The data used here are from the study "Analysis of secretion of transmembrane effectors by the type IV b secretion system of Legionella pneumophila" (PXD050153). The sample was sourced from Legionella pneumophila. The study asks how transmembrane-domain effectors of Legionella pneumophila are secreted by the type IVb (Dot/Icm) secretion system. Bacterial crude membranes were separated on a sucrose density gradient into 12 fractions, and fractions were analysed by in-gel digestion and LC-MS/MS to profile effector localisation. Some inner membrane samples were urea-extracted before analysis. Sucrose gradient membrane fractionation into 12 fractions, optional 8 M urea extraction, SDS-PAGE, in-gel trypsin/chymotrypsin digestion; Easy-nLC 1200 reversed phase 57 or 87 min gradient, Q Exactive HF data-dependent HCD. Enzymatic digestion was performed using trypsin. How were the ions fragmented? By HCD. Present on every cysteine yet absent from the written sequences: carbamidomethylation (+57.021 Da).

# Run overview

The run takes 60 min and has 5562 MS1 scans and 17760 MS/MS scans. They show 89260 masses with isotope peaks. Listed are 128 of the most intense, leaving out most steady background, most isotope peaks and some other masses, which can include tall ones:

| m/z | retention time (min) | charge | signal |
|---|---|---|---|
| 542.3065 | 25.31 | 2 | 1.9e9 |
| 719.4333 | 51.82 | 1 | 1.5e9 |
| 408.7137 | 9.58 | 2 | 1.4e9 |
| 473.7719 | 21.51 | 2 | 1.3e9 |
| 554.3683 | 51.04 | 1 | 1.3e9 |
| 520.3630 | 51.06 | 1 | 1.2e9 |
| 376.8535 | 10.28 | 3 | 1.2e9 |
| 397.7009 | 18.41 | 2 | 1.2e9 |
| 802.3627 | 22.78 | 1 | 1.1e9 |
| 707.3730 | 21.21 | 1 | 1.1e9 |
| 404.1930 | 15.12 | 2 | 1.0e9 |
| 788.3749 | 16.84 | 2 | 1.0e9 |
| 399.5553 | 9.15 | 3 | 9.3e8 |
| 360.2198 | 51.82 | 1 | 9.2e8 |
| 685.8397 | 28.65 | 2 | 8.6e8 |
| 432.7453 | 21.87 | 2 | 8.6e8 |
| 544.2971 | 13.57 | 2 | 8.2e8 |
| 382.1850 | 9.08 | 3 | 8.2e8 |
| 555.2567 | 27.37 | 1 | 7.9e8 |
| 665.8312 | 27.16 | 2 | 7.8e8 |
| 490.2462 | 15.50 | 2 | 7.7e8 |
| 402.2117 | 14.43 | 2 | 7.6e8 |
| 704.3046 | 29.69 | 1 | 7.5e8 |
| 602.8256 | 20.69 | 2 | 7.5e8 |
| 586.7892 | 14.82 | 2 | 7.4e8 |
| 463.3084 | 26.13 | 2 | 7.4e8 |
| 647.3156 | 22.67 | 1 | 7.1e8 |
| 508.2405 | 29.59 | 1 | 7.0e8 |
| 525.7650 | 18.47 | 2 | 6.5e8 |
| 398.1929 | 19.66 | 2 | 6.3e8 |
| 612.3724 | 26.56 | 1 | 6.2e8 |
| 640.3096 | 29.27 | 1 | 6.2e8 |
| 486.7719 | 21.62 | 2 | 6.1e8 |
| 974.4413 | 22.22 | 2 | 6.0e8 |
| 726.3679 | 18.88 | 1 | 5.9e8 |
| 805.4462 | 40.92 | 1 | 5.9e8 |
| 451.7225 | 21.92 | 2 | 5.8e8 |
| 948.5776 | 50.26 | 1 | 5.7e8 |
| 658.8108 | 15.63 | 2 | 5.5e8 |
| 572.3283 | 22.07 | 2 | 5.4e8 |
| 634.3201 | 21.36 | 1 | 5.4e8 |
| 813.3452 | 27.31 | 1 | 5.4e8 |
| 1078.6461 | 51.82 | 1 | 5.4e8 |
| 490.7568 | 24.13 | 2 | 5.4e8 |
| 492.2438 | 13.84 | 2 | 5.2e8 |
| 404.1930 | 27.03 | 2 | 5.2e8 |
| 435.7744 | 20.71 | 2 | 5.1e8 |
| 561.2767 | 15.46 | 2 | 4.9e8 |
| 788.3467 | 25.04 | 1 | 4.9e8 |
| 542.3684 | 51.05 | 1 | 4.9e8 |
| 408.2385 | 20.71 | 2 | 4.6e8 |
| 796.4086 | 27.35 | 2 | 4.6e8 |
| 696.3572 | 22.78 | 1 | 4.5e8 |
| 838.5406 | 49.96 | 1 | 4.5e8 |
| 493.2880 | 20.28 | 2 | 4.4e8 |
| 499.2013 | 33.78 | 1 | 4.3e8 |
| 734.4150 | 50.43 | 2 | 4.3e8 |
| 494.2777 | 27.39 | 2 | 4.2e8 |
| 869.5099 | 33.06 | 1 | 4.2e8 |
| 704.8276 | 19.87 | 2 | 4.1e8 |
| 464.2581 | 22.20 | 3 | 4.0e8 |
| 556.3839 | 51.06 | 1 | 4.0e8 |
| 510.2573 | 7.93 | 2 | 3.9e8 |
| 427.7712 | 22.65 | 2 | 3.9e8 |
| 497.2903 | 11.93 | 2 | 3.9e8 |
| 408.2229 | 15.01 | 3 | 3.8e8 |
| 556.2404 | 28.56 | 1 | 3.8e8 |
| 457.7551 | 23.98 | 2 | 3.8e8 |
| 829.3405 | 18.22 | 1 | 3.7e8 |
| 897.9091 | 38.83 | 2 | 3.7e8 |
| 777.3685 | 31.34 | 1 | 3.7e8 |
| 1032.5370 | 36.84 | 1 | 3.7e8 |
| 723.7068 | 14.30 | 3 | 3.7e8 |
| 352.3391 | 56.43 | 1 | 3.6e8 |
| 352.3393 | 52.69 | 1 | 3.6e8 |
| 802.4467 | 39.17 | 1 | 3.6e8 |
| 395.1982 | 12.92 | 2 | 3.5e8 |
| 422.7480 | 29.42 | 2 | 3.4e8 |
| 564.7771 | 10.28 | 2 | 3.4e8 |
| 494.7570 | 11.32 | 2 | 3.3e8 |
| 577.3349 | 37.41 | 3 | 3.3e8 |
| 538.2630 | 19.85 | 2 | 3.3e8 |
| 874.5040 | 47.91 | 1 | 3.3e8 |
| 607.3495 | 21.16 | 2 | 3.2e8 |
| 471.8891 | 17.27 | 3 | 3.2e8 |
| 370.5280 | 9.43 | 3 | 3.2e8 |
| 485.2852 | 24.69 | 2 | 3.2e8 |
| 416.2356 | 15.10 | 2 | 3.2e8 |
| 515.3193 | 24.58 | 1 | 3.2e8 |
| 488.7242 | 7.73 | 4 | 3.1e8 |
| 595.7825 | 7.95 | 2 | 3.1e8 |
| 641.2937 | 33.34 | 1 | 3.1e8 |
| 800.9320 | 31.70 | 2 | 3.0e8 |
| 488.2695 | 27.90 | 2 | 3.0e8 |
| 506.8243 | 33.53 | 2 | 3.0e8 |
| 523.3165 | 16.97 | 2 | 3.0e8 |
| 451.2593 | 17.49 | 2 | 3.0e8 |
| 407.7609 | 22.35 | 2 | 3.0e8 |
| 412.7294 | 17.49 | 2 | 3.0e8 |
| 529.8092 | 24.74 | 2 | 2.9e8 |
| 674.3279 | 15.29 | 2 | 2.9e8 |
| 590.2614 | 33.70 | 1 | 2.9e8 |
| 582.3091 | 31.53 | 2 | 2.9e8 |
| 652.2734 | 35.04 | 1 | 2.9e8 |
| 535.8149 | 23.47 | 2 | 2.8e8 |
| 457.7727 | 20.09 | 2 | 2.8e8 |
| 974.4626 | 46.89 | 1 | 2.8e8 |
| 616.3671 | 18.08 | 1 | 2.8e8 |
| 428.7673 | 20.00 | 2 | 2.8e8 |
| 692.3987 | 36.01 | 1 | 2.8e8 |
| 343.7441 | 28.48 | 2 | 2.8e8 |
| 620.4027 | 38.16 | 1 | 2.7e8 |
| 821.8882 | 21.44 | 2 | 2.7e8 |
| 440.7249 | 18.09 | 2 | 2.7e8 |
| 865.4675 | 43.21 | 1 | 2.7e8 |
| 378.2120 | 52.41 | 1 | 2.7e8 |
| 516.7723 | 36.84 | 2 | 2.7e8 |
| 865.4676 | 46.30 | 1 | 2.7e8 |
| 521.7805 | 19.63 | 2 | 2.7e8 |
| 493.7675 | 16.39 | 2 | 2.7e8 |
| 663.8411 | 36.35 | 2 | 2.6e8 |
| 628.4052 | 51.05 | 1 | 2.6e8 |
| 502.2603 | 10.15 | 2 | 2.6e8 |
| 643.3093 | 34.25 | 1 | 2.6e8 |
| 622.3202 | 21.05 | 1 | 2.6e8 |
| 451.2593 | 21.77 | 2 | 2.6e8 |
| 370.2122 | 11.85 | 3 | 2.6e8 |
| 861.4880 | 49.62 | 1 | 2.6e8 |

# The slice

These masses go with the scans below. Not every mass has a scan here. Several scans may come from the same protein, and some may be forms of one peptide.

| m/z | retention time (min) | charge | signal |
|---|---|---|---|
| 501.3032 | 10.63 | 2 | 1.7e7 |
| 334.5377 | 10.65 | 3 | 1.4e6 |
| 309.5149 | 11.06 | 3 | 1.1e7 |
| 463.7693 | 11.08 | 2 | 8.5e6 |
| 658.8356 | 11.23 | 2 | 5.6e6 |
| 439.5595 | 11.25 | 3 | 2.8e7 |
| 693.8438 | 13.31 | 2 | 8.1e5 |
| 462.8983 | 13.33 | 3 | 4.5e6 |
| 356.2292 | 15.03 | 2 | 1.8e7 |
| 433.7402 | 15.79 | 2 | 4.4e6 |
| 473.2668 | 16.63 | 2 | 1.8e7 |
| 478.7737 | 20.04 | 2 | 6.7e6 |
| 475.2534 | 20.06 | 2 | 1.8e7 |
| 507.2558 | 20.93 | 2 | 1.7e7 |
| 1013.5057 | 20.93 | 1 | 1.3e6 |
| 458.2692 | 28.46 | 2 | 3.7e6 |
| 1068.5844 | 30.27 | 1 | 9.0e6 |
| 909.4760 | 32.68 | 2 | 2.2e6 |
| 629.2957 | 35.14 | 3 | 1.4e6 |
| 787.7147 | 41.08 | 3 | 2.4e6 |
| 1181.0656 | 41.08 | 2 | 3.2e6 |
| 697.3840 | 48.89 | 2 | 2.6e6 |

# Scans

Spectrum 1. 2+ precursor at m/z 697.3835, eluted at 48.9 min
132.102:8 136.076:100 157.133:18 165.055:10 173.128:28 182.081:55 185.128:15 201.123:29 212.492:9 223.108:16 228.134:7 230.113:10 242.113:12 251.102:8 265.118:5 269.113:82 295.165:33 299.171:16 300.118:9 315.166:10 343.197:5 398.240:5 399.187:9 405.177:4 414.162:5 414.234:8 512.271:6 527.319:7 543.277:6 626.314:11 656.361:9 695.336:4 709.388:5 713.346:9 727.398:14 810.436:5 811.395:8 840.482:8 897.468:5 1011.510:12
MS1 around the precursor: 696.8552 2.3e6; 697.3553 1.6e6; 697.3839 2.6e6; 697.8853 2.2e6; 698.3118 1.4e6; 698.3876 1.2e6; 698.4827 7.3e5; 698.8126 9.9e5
What each peak is:
- y1, 132.102
- y2, 295.165
- b2, 185.128
- b4, 414.234
- b5, 527.319
- b6, 656.361
- b7, 727.398
- b8, 840.482
- b7-H2O, 709.388
- a2, 157.133
- int. ITQ, 343.197
- imm(Y), 136.076
Possible sequences:
1. AITQIEAITGTYL | 99%
From: TolC family protein (JBJ86_13830, A0AAN5T2M9)

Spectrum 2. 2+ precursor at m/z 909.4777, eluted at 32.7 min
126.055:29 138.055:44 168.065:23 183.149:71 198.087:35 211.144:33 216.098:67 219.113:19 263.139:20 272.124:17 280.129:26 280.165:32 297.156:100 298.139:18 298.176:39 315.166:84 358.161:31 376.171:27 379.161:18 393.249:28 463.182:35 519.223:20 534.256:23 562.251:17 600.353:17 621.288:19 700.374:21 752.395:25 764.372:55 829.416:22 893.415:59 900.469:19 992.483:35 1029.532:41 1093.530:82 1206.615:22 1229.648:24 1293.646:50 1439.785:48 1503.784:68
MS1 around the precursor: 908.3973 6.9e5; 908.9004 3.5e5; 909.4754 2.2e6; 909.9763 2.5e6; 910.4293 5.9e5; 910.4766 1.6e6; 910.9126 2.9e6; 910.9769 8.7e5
What each peak is:
- y7, 764.372
- y8, 893.415
- y9, 992.483
- y10, 1093.530
- y11, 1206.615
- y12, 1293.646
- y14, 1503.784
- y14(2+), 752.395
- b2, 216.098
- b3, 315.166
- y7-CH4SO, 700.374
- y8-CH4SO, 829.416
- y10-CH4SO, 1029.532
- y12-CH4SO, 1229.648
- y14-CH4SO, 1439.785
- b2-H2O, 198.087
- b3-H2O, 297.156
- b3-NH3, 298.139
- prec-H2O(2+), 900.469
- int. PI-CO, 183.149
- int. PI, 211.144
- int. PIS-H2O, 280.165
- int. PIS, 298.176
Possible sequences:
1. QSVPISITVEGANIM[+15.9949]SR | 99%
From: Acyl-coenzyme A dehydrogenase (JBJ86_06495, A0AAN5T0Y3)

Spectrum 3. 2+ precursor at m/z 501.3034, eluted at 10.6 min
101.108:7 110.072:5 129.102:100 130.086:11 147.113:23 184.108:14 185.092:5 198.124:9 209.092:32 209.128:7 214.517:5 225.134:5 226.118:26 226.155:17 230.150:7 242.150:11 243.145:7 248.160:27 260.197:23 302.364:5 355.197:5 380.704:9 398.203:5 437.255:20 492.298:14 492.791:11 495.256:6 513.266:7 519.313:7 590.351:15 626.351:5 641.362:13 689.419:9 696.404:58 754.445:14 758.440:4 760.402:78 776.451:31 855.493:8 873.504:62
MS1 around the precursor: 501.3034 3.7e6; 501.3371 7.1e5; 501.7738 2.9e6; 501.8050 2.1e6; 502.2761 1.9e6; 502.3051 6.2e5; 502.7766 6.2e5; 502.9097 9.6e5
What each peak is:
- y1, 147.113
- y2, 248.160
- y5, 519.313
- y6, 590.351
- y7, 689.419
- y8, 776.451
- y9, 873.504
- y9(2+), 437.255
- b2, 226.155
- b5(2+), 242.150
- b7, 641.362
- b8, 754.445
- b9, 855.493
- y1-H2O, 129.102
- y1-NH3, 130.086
- y2-H2O, 230.150
- y8-H2O, 758.440
- b2-NH3, 209.128
- a1, 101.108
- prec-H2O(2+), 492.298
- prec-NH3(2+), 492.791
- int. PS, 185.092
- int. PSVA, 355.197
- int. PSVASA, 513.266
Possible sequences:
1. KPSVASAITK | 99%
From: Acyl-coenzyme A dehydrogenase (JBJ86_06495, A0AAN5T0Y3)

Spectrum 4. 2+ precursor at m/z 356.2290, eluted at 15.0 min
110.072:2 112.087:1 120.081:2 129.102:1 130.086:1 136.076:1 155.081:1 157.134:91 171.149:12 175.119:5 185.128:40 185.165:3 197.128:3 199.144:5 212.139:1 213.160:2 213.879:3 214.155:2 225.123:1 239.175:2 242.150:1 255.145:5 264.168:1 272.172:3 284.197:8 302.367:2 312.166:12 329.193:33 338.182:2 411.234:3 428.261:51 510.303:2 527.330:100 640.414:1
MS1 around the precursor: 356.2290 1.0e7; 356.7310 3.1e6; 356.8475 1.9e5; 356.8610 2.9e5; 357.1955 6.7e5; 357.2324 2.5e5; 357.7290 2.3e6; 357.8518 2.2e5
What each peak is:
- y1, 175.119
- y2, 272.172
- y3, 329.193
- y4, 428.261
- y5, 527.330
- y5(2+), 264.168
- y6, 640.414
- b2, 185.128
- b3, 284.197
- y2-NH3, 255.145
- y3-NH3, 312.166
- y4-NH3, 411.234
- y5-NH3, 510.303
- a2, 157.134
- int. GP, 155.081
- int. VV-CO, 171.149
- int. IV-CO, 185.165
- int. VV, 199.144
- int. IV, 213.160
- imm(R-NH3), 112.087
Possible sequences:
1. AIVVGPR | 99%
From: Acyl-coenzyme A dehydrogenase (JBJ86_06495, A0AAN5T0Y3)

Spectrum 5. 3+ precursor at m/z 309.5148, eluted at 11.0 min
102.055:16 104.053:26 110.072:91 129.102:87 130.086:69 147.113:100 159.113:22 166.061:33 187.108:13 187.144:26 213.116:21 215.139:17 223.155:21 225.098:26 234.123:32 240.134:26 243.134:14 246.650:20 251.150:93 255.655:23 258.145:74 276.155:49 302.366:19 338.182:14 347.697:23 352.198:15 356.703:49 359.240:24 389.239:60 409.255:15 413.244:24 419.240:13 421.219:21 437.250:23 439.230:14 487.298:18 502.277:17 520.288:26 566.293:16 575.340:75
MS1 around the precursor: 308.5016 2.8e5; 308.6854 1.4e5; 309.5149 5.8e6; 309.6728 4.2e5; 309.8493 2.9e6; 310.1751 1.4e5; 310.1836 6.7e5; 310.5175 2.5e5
What each peak is:
- y1, 147.113
- y2, 276.155
- y3, 389.239
- y5, 575.340
- y6(2+), 356.703
- y7(2+), 413.244
- b2, 215.139
- b3, 352.198
- b4, 439.230
- y1-H2O, 129.102
- y1-NH3, 130.086
- y2-H2O, 258.145
- y6-H2O(2+), 347.697
- b4-H2O, 421.219
- b5-H2O, 520.288
- a2, 187.144
- int. SV-CO, 159.113
- int. SV, 187.108
- int. LH-CO, 223.155
- int. HS, 225.098
- int. IE, 243.134
- int. LH, 251.150
- int. LHS, 338.182
- int. LHSV, 437.250
- imm(E), 102.055
- imm(H), 110.072
Possible sequences:
1. TLHSVIEK | 99%
From: Acyl-coenzyme A dehydrogenase (JBJ86_06495, A0AAN5T0Y3)

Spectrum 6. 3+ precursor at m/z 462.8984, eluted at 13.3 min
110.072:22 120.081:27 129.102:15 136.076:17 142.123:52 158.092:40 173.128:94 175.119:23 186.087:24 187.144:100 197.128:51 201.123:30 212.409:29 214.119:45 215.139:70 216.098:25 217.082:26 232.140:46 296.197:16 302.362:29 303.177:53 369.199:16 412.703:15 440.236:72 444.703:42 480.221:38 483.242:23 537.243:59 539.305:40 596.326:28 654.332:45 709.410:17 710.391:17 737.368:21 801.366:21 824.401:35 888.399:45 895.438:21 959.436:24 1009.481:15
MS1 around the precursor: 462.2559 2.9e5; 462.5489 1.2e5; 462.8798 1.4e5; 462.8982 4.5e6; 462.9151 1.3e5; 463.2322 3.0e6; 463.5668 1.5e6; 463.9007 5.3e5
What each peak is:
- y1, 175.119
- y2, 232.140
- y3, 303.177
- y4, 440.236
- y5, 539.305
- y6, 654.332
- y7, 801.366
- y8, 888.399
- y8(2+), 444.703
- y9, 959.436
- y9(2+), 480.221
- y10(2+), 537.243
- b2, 215.139
- y1-NH3, 158.092
- y7-CH4SO, 737.368
- y8-CH4SO, 824.401
- y8-CH4SO(2+), 412.703
- y9-CH4SO, 895.438
- y10-CH4SO, 1009.481
- b2-H2O, 197.128
- b3-H2O, 296.197
- a2, 187.144
- int. TV-CO, 173.128
- int. NA, 186.087
- int. TV, 201.123
- int. VN, 214.119
- imm(H), 110.072
Possible sequences:
1. ITVNASM[+15.9949]DVHAGR | 99%
From: Acyl-coenzyme A dehydrogenase (JBJ86_06495, A0AAN5T0Y3)

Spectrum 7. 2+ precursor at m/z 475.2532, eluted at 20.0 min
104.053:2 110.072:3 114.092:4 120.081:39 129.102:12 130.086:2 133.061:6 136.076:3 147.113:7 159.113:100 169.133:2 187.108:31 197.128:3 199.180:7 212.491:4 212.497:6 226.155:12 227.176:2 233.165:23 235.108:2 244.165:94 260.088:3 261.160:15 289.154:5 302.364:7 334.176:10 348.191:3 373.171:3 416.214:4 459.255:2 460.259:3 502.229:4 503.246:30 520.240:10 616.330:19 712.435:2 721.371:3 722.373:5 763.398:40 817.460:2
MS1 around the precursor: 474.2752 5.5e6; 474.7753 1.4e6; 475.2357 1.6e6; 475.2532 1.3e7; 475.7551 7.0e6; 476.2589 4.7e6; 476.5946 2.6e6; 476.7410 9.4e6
What each peak is:
- y1, 147.113
- y2, 244.165
- y4, 416.214
- y5, 503.246
- y6, 616.330
- y7, 763.398
- b2, 187.108
- b3, 334.176
- y1-H2O, 129.102
- y1-NH3, 130.086
- y2-H2O, 226.155
- a2, 159.113
- int. FL-CO, 233.165
- int. SGD, 260.088
- int. FL, 261.160
- int. FLS, 348.191
- int. LSGD, 373.171
- imm(F), 120.081
Possible sequences:
1. SVFLSGDPK | 99%
From: Acyl-coenzyme A dehydrogenase (JBJ86_06495, A0AAN5T0Y3)

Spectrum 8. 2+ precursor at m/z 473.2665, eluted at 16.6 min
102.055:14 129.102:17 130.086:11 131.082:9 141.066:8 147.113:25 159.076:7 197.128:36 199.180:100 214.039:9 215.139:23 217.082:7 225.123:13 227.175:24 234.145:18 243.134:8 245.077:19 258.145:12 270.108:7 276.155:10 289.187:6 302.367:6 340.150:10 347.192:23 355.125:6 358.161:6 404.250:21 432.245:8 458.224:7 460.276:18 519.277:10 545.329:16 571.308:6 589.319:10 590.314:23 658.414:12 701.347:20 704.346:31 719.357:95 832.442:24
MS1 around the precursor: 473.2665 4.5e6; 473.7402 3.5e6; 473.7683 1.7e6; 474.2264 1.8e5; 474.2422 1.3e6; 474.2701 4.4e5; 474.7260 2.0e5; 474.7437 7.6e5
What each peak is:
- y1, 147.113
- y2, 234.145
- y4, 404.250
- y5, 519.277
- y6, 590.314
- y7, 719.357
- y8, 832.442
- b2, 227.175
- y1-H2O, 129.102
- y1-NH3, 130.086
- y7-H2O, 701.347
- a2, 199.180
- int. IE-CO, 215.139
- int. IE-H2O, 225.123
- int. IE, 243.134
- int. GLS, 258.145
- imm(E), 102.055
Possible sequences:
1. IIEADGLSK | 99%
From: Acyl-coenzyme A dehydrogenase (JBJ86_06495, A0AAN5T0Y3)

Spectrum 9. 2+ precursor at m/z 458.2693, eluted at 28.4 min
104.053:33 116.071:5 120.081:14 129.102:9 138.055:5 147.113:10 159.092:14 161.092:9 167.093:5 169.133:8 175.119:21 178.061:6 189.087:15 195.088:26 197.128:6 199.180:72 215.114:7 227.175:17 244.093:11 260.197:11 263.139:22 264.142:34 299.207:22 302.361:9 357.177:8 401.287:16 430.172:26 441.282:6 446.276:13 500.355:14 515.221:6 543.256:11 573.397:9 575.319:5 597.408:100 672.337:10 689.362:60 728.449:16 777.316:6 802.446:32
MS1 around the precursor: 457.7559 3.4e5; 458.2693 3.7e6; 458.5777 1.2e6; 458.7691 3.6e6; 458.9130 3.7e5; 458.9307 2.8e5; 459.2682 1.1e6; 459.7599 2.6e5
What each peak is:
- y1, 147.113
- y2, 260.197
- y3, 446.276
- y4, 575.319
- y5, 689.362
- y6, 802.446
- b2, 227.175
- y1-H2O, 129.102
- y5-NH3, 672.337
- a2, 199.180
- int. INE, 357.177
- int. NEW, 430.172
- int. INEW, 543.256
- imm(W), 159.092
Possible sequences:
1. IINEWLK | 99%
From: Lpg2149 family Dot/Icm T4SS effector (I8Y58_002224, A0AAN5KSA4)

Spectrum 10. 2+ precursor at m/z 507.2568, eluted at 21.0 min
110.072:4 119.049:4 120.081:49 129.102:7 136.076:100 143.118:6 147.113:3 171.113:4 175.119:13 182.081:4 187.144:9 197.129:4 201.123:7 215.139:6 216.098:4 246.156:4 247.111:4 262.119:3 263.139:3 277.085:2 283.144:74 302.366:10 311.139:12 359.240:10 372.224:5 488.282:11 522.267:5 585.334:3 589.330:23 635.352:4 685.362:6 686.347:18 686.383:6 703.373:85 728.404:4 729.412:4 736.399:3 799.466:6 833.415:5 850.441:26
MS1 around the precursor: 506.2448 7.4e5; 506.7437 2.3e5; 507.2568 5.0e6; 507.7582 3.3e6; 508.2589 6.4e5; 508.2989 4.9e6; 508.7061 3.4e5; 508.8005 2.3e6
What each peak is:
- y1, 175.119
- y2, 246.156
- y3, 359.240
- y4, 488.282
- y5, 589.330
- y6, 703.373
- y7, 850.441
- b2, 311.139
- y6-H2O, 685.362
- y6-NH3, 686.347
- y7-NH3, 833.415
- a2, 283.144
- int. NT, 216.098
- int. FN, 262.119
- imm(F), 120.081
- imm(Y), 136.076
Possible sequences:
1. YFNTELAR | 99%
From: Acyl-coenzyme A dehydrogenase (JBJ86_06495, A0AAN5T0Y3)
Probable second peptide in the scan: LTITVNPGAK [z=2] - y1 147.113, b2 215.139, y4 372.224, y6 585.334, y7 686.383, y8 799.466

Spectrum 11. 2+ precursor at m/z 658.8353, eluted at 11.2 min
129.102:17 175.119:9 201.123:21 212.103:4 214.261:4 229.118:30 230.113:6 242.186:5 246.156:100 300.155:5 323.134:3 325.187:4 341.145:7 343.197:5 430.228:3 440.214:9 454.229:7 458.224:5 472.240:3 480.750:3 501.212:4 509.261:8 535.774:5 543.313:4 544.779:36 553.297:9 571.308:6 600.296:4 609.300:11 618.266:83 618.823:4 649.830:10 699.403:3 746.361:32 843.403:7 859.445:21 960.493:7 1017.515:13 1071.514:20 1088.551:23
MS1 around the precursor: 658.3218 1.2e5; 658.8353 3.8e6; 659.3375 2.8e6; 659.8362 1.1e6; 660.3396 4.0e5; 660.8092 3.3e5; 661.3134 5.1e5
What each peak is:
- y1, 175.119
- y2, 246.156
- y5, 618.266
- y6, 746.361
- y7, 859.445
- y7(2+), 430.228
- y8, 960.493
- y8(2+), 480.750
- y9, 1017.515
- y9(2+), 509.261
- y10, 1088.551
- y10(2+), 544.779
- y11(2+), 609.300
- b2, 229.118
- b3, 300.155
- b5, 458.224
- b6, 571.308
- b7, 699.403
- b10, 1071.514
- y8-NH3(2+), 472.240
- y10-H2O(2+), 535.774
- y11-H2O(2+), 600.296
- b5-H2O, 440.214
- b6-H2O, 553.297
- a2, 201.123
- a6, 543.313
- prec-H2O(2+), 649.830
- int. AGT-H2O, 212.103
- int. AGT, 230.113
- int. LK, 242.186
- int. AGTL, 343.197
- int. KPCD, 501.212
Possible sequences:
1. VEAGTLKPCDAR | 99%
From: Large ribosomal subunit protein bL35 (rpmI, Q5X1H5)

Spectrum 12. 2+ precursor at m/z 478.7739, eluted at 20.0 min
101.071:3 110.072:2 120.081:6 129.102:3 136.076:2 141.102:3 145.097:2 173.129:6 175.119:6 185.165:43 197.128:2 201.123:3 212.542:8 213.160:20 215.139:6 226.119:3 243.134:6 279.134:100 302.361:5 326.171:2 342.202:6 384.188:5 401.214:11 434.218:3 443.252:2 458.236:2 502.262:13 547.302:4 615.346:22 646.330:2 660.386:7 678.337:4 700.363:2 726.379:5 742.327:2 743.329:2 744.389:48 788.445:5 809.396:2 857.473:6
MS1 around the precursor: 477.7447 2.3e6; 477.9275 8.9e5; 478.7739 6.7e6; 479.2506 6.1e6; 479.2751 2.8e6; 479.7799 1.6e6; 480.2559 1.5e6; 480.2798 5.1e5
What each peak is:
- y1, 175.119
- y3, 434.218
- y4, 547.302
- y5, 660.386
- y6, 788.445
- y7(2+), 443.252
- a2, 141.102
- imm(Q), 101.071
Possible sequences:
1. APQLIMQR | 90%
From: TolC family protein (JBJ86_13830, A0AAN5T2M9)

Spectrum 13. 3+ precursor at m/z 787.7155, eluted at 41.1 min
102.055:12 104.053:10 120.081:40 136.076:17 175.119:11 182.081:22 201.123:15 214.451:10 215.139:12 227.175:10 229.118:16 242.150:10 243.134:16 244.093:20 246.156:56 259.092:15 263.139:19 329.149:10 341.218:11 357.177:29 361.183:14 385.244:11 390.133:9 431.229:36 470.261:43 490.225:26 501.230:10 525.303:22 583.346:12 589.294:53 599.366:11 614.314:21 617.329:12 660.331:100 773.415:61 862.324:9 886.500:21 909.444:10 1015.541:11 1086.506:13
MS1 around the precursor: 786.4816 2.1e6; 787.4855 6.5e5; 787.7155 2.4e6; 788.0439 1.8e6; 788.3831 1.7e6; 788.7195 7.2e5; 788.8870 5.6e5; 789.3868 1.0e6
What each peak is:
- y1, 175.119
- y2, 246.156
- y3, 361.183
- y4, 490.225
- y5, 589.294
- y6, 660.331
- y7, 773.415
- y8, 886.500
- y9, 1015.541
- b2, 229.118
- b5, 501.230
- b6, 614.314
- b10, 1086.506
- a2, 201.123
- int. EL-CO, 215.139
- int. LL, 227.175
- int. QL, 242.150
- int. EL, 243.134
- int. EE, 259.092
- int. EME, 390.133
- imm(E), 102.055
- imm(M), 104.053
Possible sequences:
1. VESGQLSQQEMEELLAVEDAR | 99%
From: Acyl-coenzyme A dehydrogenase (JBJ86_06495, A0AAN5T0Y3)

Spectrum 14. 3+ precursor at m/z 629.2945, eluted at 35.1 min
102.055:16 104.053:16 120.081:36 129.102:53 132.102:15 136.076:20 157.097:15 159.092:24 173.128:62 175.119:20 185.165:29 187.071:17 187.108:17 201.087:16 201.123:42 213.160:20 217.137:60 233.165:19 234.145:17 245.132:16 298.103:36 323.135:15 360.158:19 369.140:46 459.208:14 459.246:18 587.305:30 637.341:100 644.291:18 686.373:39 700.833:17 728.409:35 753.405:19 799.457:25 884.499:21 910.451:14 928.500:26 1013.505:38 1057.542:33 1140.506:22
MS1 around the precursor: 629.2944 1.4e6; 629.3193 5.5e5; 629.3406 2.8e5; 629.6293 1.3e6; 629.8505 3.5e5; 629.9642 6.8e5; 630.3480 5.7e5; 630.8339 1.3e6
What each peak is:
- y1, 175.119
- y5, 637.341
- y7, 910.451
- y9, 1140.506
- y10(2+), 644.291
- y11(2+), 700.833
- b2, 187.071
- b3-H2O, 298.103
- b4-H2O, 369.140
- a1, 102.055
- imm(F), 120.081
- imm(W), 159.092
Possible sequences:
1. EGEAVLFDDSWPHEVR | 90%
From: Aspartyl/asparaginyl beta-hydroxylase domain-containing protein (C3928_12660, A0A2S6EXJ3)

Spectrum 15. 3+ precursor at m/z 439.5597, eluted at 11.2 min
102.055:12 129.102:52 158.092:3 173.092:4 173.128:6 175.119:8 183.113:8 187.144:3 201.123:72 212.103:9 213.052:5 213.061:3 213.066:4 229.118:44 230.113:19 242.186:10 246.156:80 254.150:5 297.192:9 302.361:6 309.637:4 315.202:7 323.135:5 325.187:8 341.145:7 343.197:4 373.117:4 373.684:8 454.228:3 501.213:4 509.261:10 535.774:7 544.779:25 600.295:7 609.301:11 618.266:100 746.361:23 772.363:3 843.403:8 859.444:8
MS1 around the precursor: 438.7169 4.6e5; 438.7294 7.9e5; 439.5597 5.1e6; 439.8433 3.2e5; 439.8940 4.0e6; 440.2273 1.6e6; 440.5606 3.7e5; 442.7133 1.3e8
The same neutral mass as scan 11, at another charge and at about the same time. Shared peaks include scan 11's y1, y2, y5, y6, y7, y9(2+), y10(2+) and y11(2+).
What each peak is:
- y1, 175.119
- y2, 246.156
- y5, 618.266
- y5(2+), 309.637
- y6, 746.361
- y6(2+), 373.684
- y7, 859.444
- y9(2+), 509.261
- y10(2+), 544.779
- y11(2+), 609.301
- b2, 229.118
- y1-NH3, 158.092
- y10-H2O(2+), 535.774
- y11-H2O(2+), 600.295
- a2, 201.123
- int. AGT-H2O, 212.103
- int. AGT, 230.113
- int. LK, 242.186
- int. AGTL, 343.197
- int. PCD, 373.117
- int. KPCD, 501.213
- imm(E), 102.055
Possible sequences:
1. VEAGTLKPCDAR | 99%
From: Large ribosomal subunit protein bL35 (rpmI, Q5X1H5)

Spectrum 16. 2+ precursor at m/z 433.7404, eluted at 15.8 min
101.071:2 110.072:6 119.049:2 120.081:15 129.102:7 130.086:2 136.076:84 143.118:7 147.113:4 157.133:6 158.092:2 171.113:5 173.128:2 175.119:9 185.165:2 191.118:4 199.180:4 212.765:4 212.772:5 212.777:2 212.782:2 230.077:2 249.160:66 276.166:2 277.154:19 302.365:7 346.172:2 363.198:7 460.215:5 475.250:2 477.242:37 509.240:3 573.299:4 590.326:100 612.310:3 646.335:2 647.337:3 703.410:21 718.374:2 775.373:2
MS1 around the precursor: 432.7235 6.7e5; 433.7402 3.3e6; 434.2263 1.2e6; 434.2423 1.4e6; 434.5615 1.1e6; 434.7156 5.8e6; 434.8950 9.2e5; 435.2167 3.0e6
What each peak is:
- y1, 175.119
- y2, 276.166
- y3, 363.198
- y4, 477.242
- y5, 590.326
- y6, 703.410
- b2, 277.154
- y1-NH3, 158.092
- y3-NH3, 346.172
- y4-NH3, 460.215
- b5-H2O, 573.299
- a2, 249.160
- imm(Y), 136.076
Possible sequences:
1. YLINSTR | 98%
From: Acyl-coenzyme A dehydrogenase (JBJ86_06495, A0AAN5T0Y3)

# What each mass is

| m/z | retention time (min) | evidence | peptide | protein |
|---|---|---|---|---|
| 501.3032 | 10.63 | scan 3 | KPSVASAITK | Acyl-coenzyme A dehydrogenase (A0AAN5T0Y3) |
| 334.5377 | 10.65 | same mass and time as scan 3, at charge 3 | KPSVASAITK | Acyl-coenzyme A dehydrogenase (A0AAN5T0Y3) |
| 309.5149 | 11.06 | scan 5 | TLHSVIEK | Acyl-coenzyme A dehydrogenase (A0AAN5T0Y3) |
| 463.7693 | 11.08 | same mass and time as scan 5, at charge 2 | TLHSVIEK | Acyl-coenzyme A dehydrogenase (A0AAN5T0Y3) |
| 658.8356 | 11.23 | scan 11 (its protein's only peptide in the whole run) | VEAGTLKPCDAR | rpmI (rests on one peptide) |
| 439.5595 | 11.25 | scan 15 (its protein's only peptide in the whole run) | VEAGTLKPCDAR | rpmI (rests on one peptide) |
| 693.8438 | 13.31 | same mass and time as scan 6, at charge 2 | ITVNASM[+15.9949]DVHAGR | Acyl-coenzyme A dehydrogenase (A0AAN5T0Y3) |
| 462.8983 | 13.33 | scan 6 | ITVNASM[+15.9949]DVHAGR | Acyl-coenzyme A dehydrogenase (A0AAN5T0Y3) |
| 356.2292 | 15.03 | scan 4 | AIVVGPR | Acyl-coenzyme A dehydrogenase (A0AAN5T0Y3) |
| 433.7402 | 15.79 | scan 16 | YLINSTR | Acyl-coenzyme A dehydrogenase (A0AAN5T0Y3) |
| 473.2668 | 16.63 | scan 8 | IIEADGLSK | Acyl-coenzyme A dehydrogenase (A0AAN5T0Y3) |
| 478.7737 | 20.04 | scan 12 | APQLIMQR | TolC family protein (A0AAN5T2M9) |
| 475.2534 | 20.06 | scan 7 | SVFLSGDPK | Acyl-coenzyme A dehydrogenase (A0AAN5T0Y3) |
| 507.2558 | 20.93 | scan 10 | YFNTELAR | Acyl-coenzyme A dehydrogenase (A0AAN5T0Y3) |
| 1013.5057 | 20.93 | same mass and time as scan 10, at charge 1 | YFNTELAR | Acyl-coenzyme A dehydrogenase (A0AAN5T0Y3) |
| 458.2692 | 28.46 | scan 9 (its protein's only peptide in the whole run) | IINEWLK | Lpg2149 family Dot/Icm T4SS effector (A0AAN5KSA4) (rests on one peptide) |
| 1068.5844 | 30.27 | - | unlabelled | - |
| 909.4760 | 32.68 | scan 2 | QSVPISITVEGANIM[+15.9949]SR | Acyl-coenzyme A dehydrogenase (A0AAN5T0Y3) |
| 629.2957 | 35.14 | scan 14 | EGEAVLFDDSWPHEVR | Aspartyl/asparaginyl beta-hydroxylase domain-containing protein (A0A2S6EXJ3) |
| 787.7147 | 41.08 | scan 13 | VESGQLSQQEMEELLAVEDAR | Acyl-coenzyme A dehydrogenase (A0AAN5T0Y3) |
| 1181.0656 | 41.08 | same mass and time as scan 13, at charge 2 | VESGQLSQQEMEELLAVEDAR | Acyl-coenzyme A dehydrogenase (A0AAN5T0Y3) |
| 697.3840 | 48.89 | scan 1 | AITQIEAITGTYL | TolC family protein (A0AAN5T2M9) |

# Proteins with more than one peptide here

- Scans 1 and 12: 2 peptides of TolC family protein (JBJ86_13830, A0AAN5T2M9). These scans cover residues 247-254 and 407-419 of its 419 residues.
- Scans 2, 3, 4, 5, 6, 7, 8, 10, 13 and 16: 10 peptides of Acyl-coenzyme A dehydrogenase (JBJ86_06495, A0AAN5T0Y3). These scans cover residues 426-432, 444-481, 489-505, 711-719, 732-740, 761-781 and 799-806 of its 812 residues.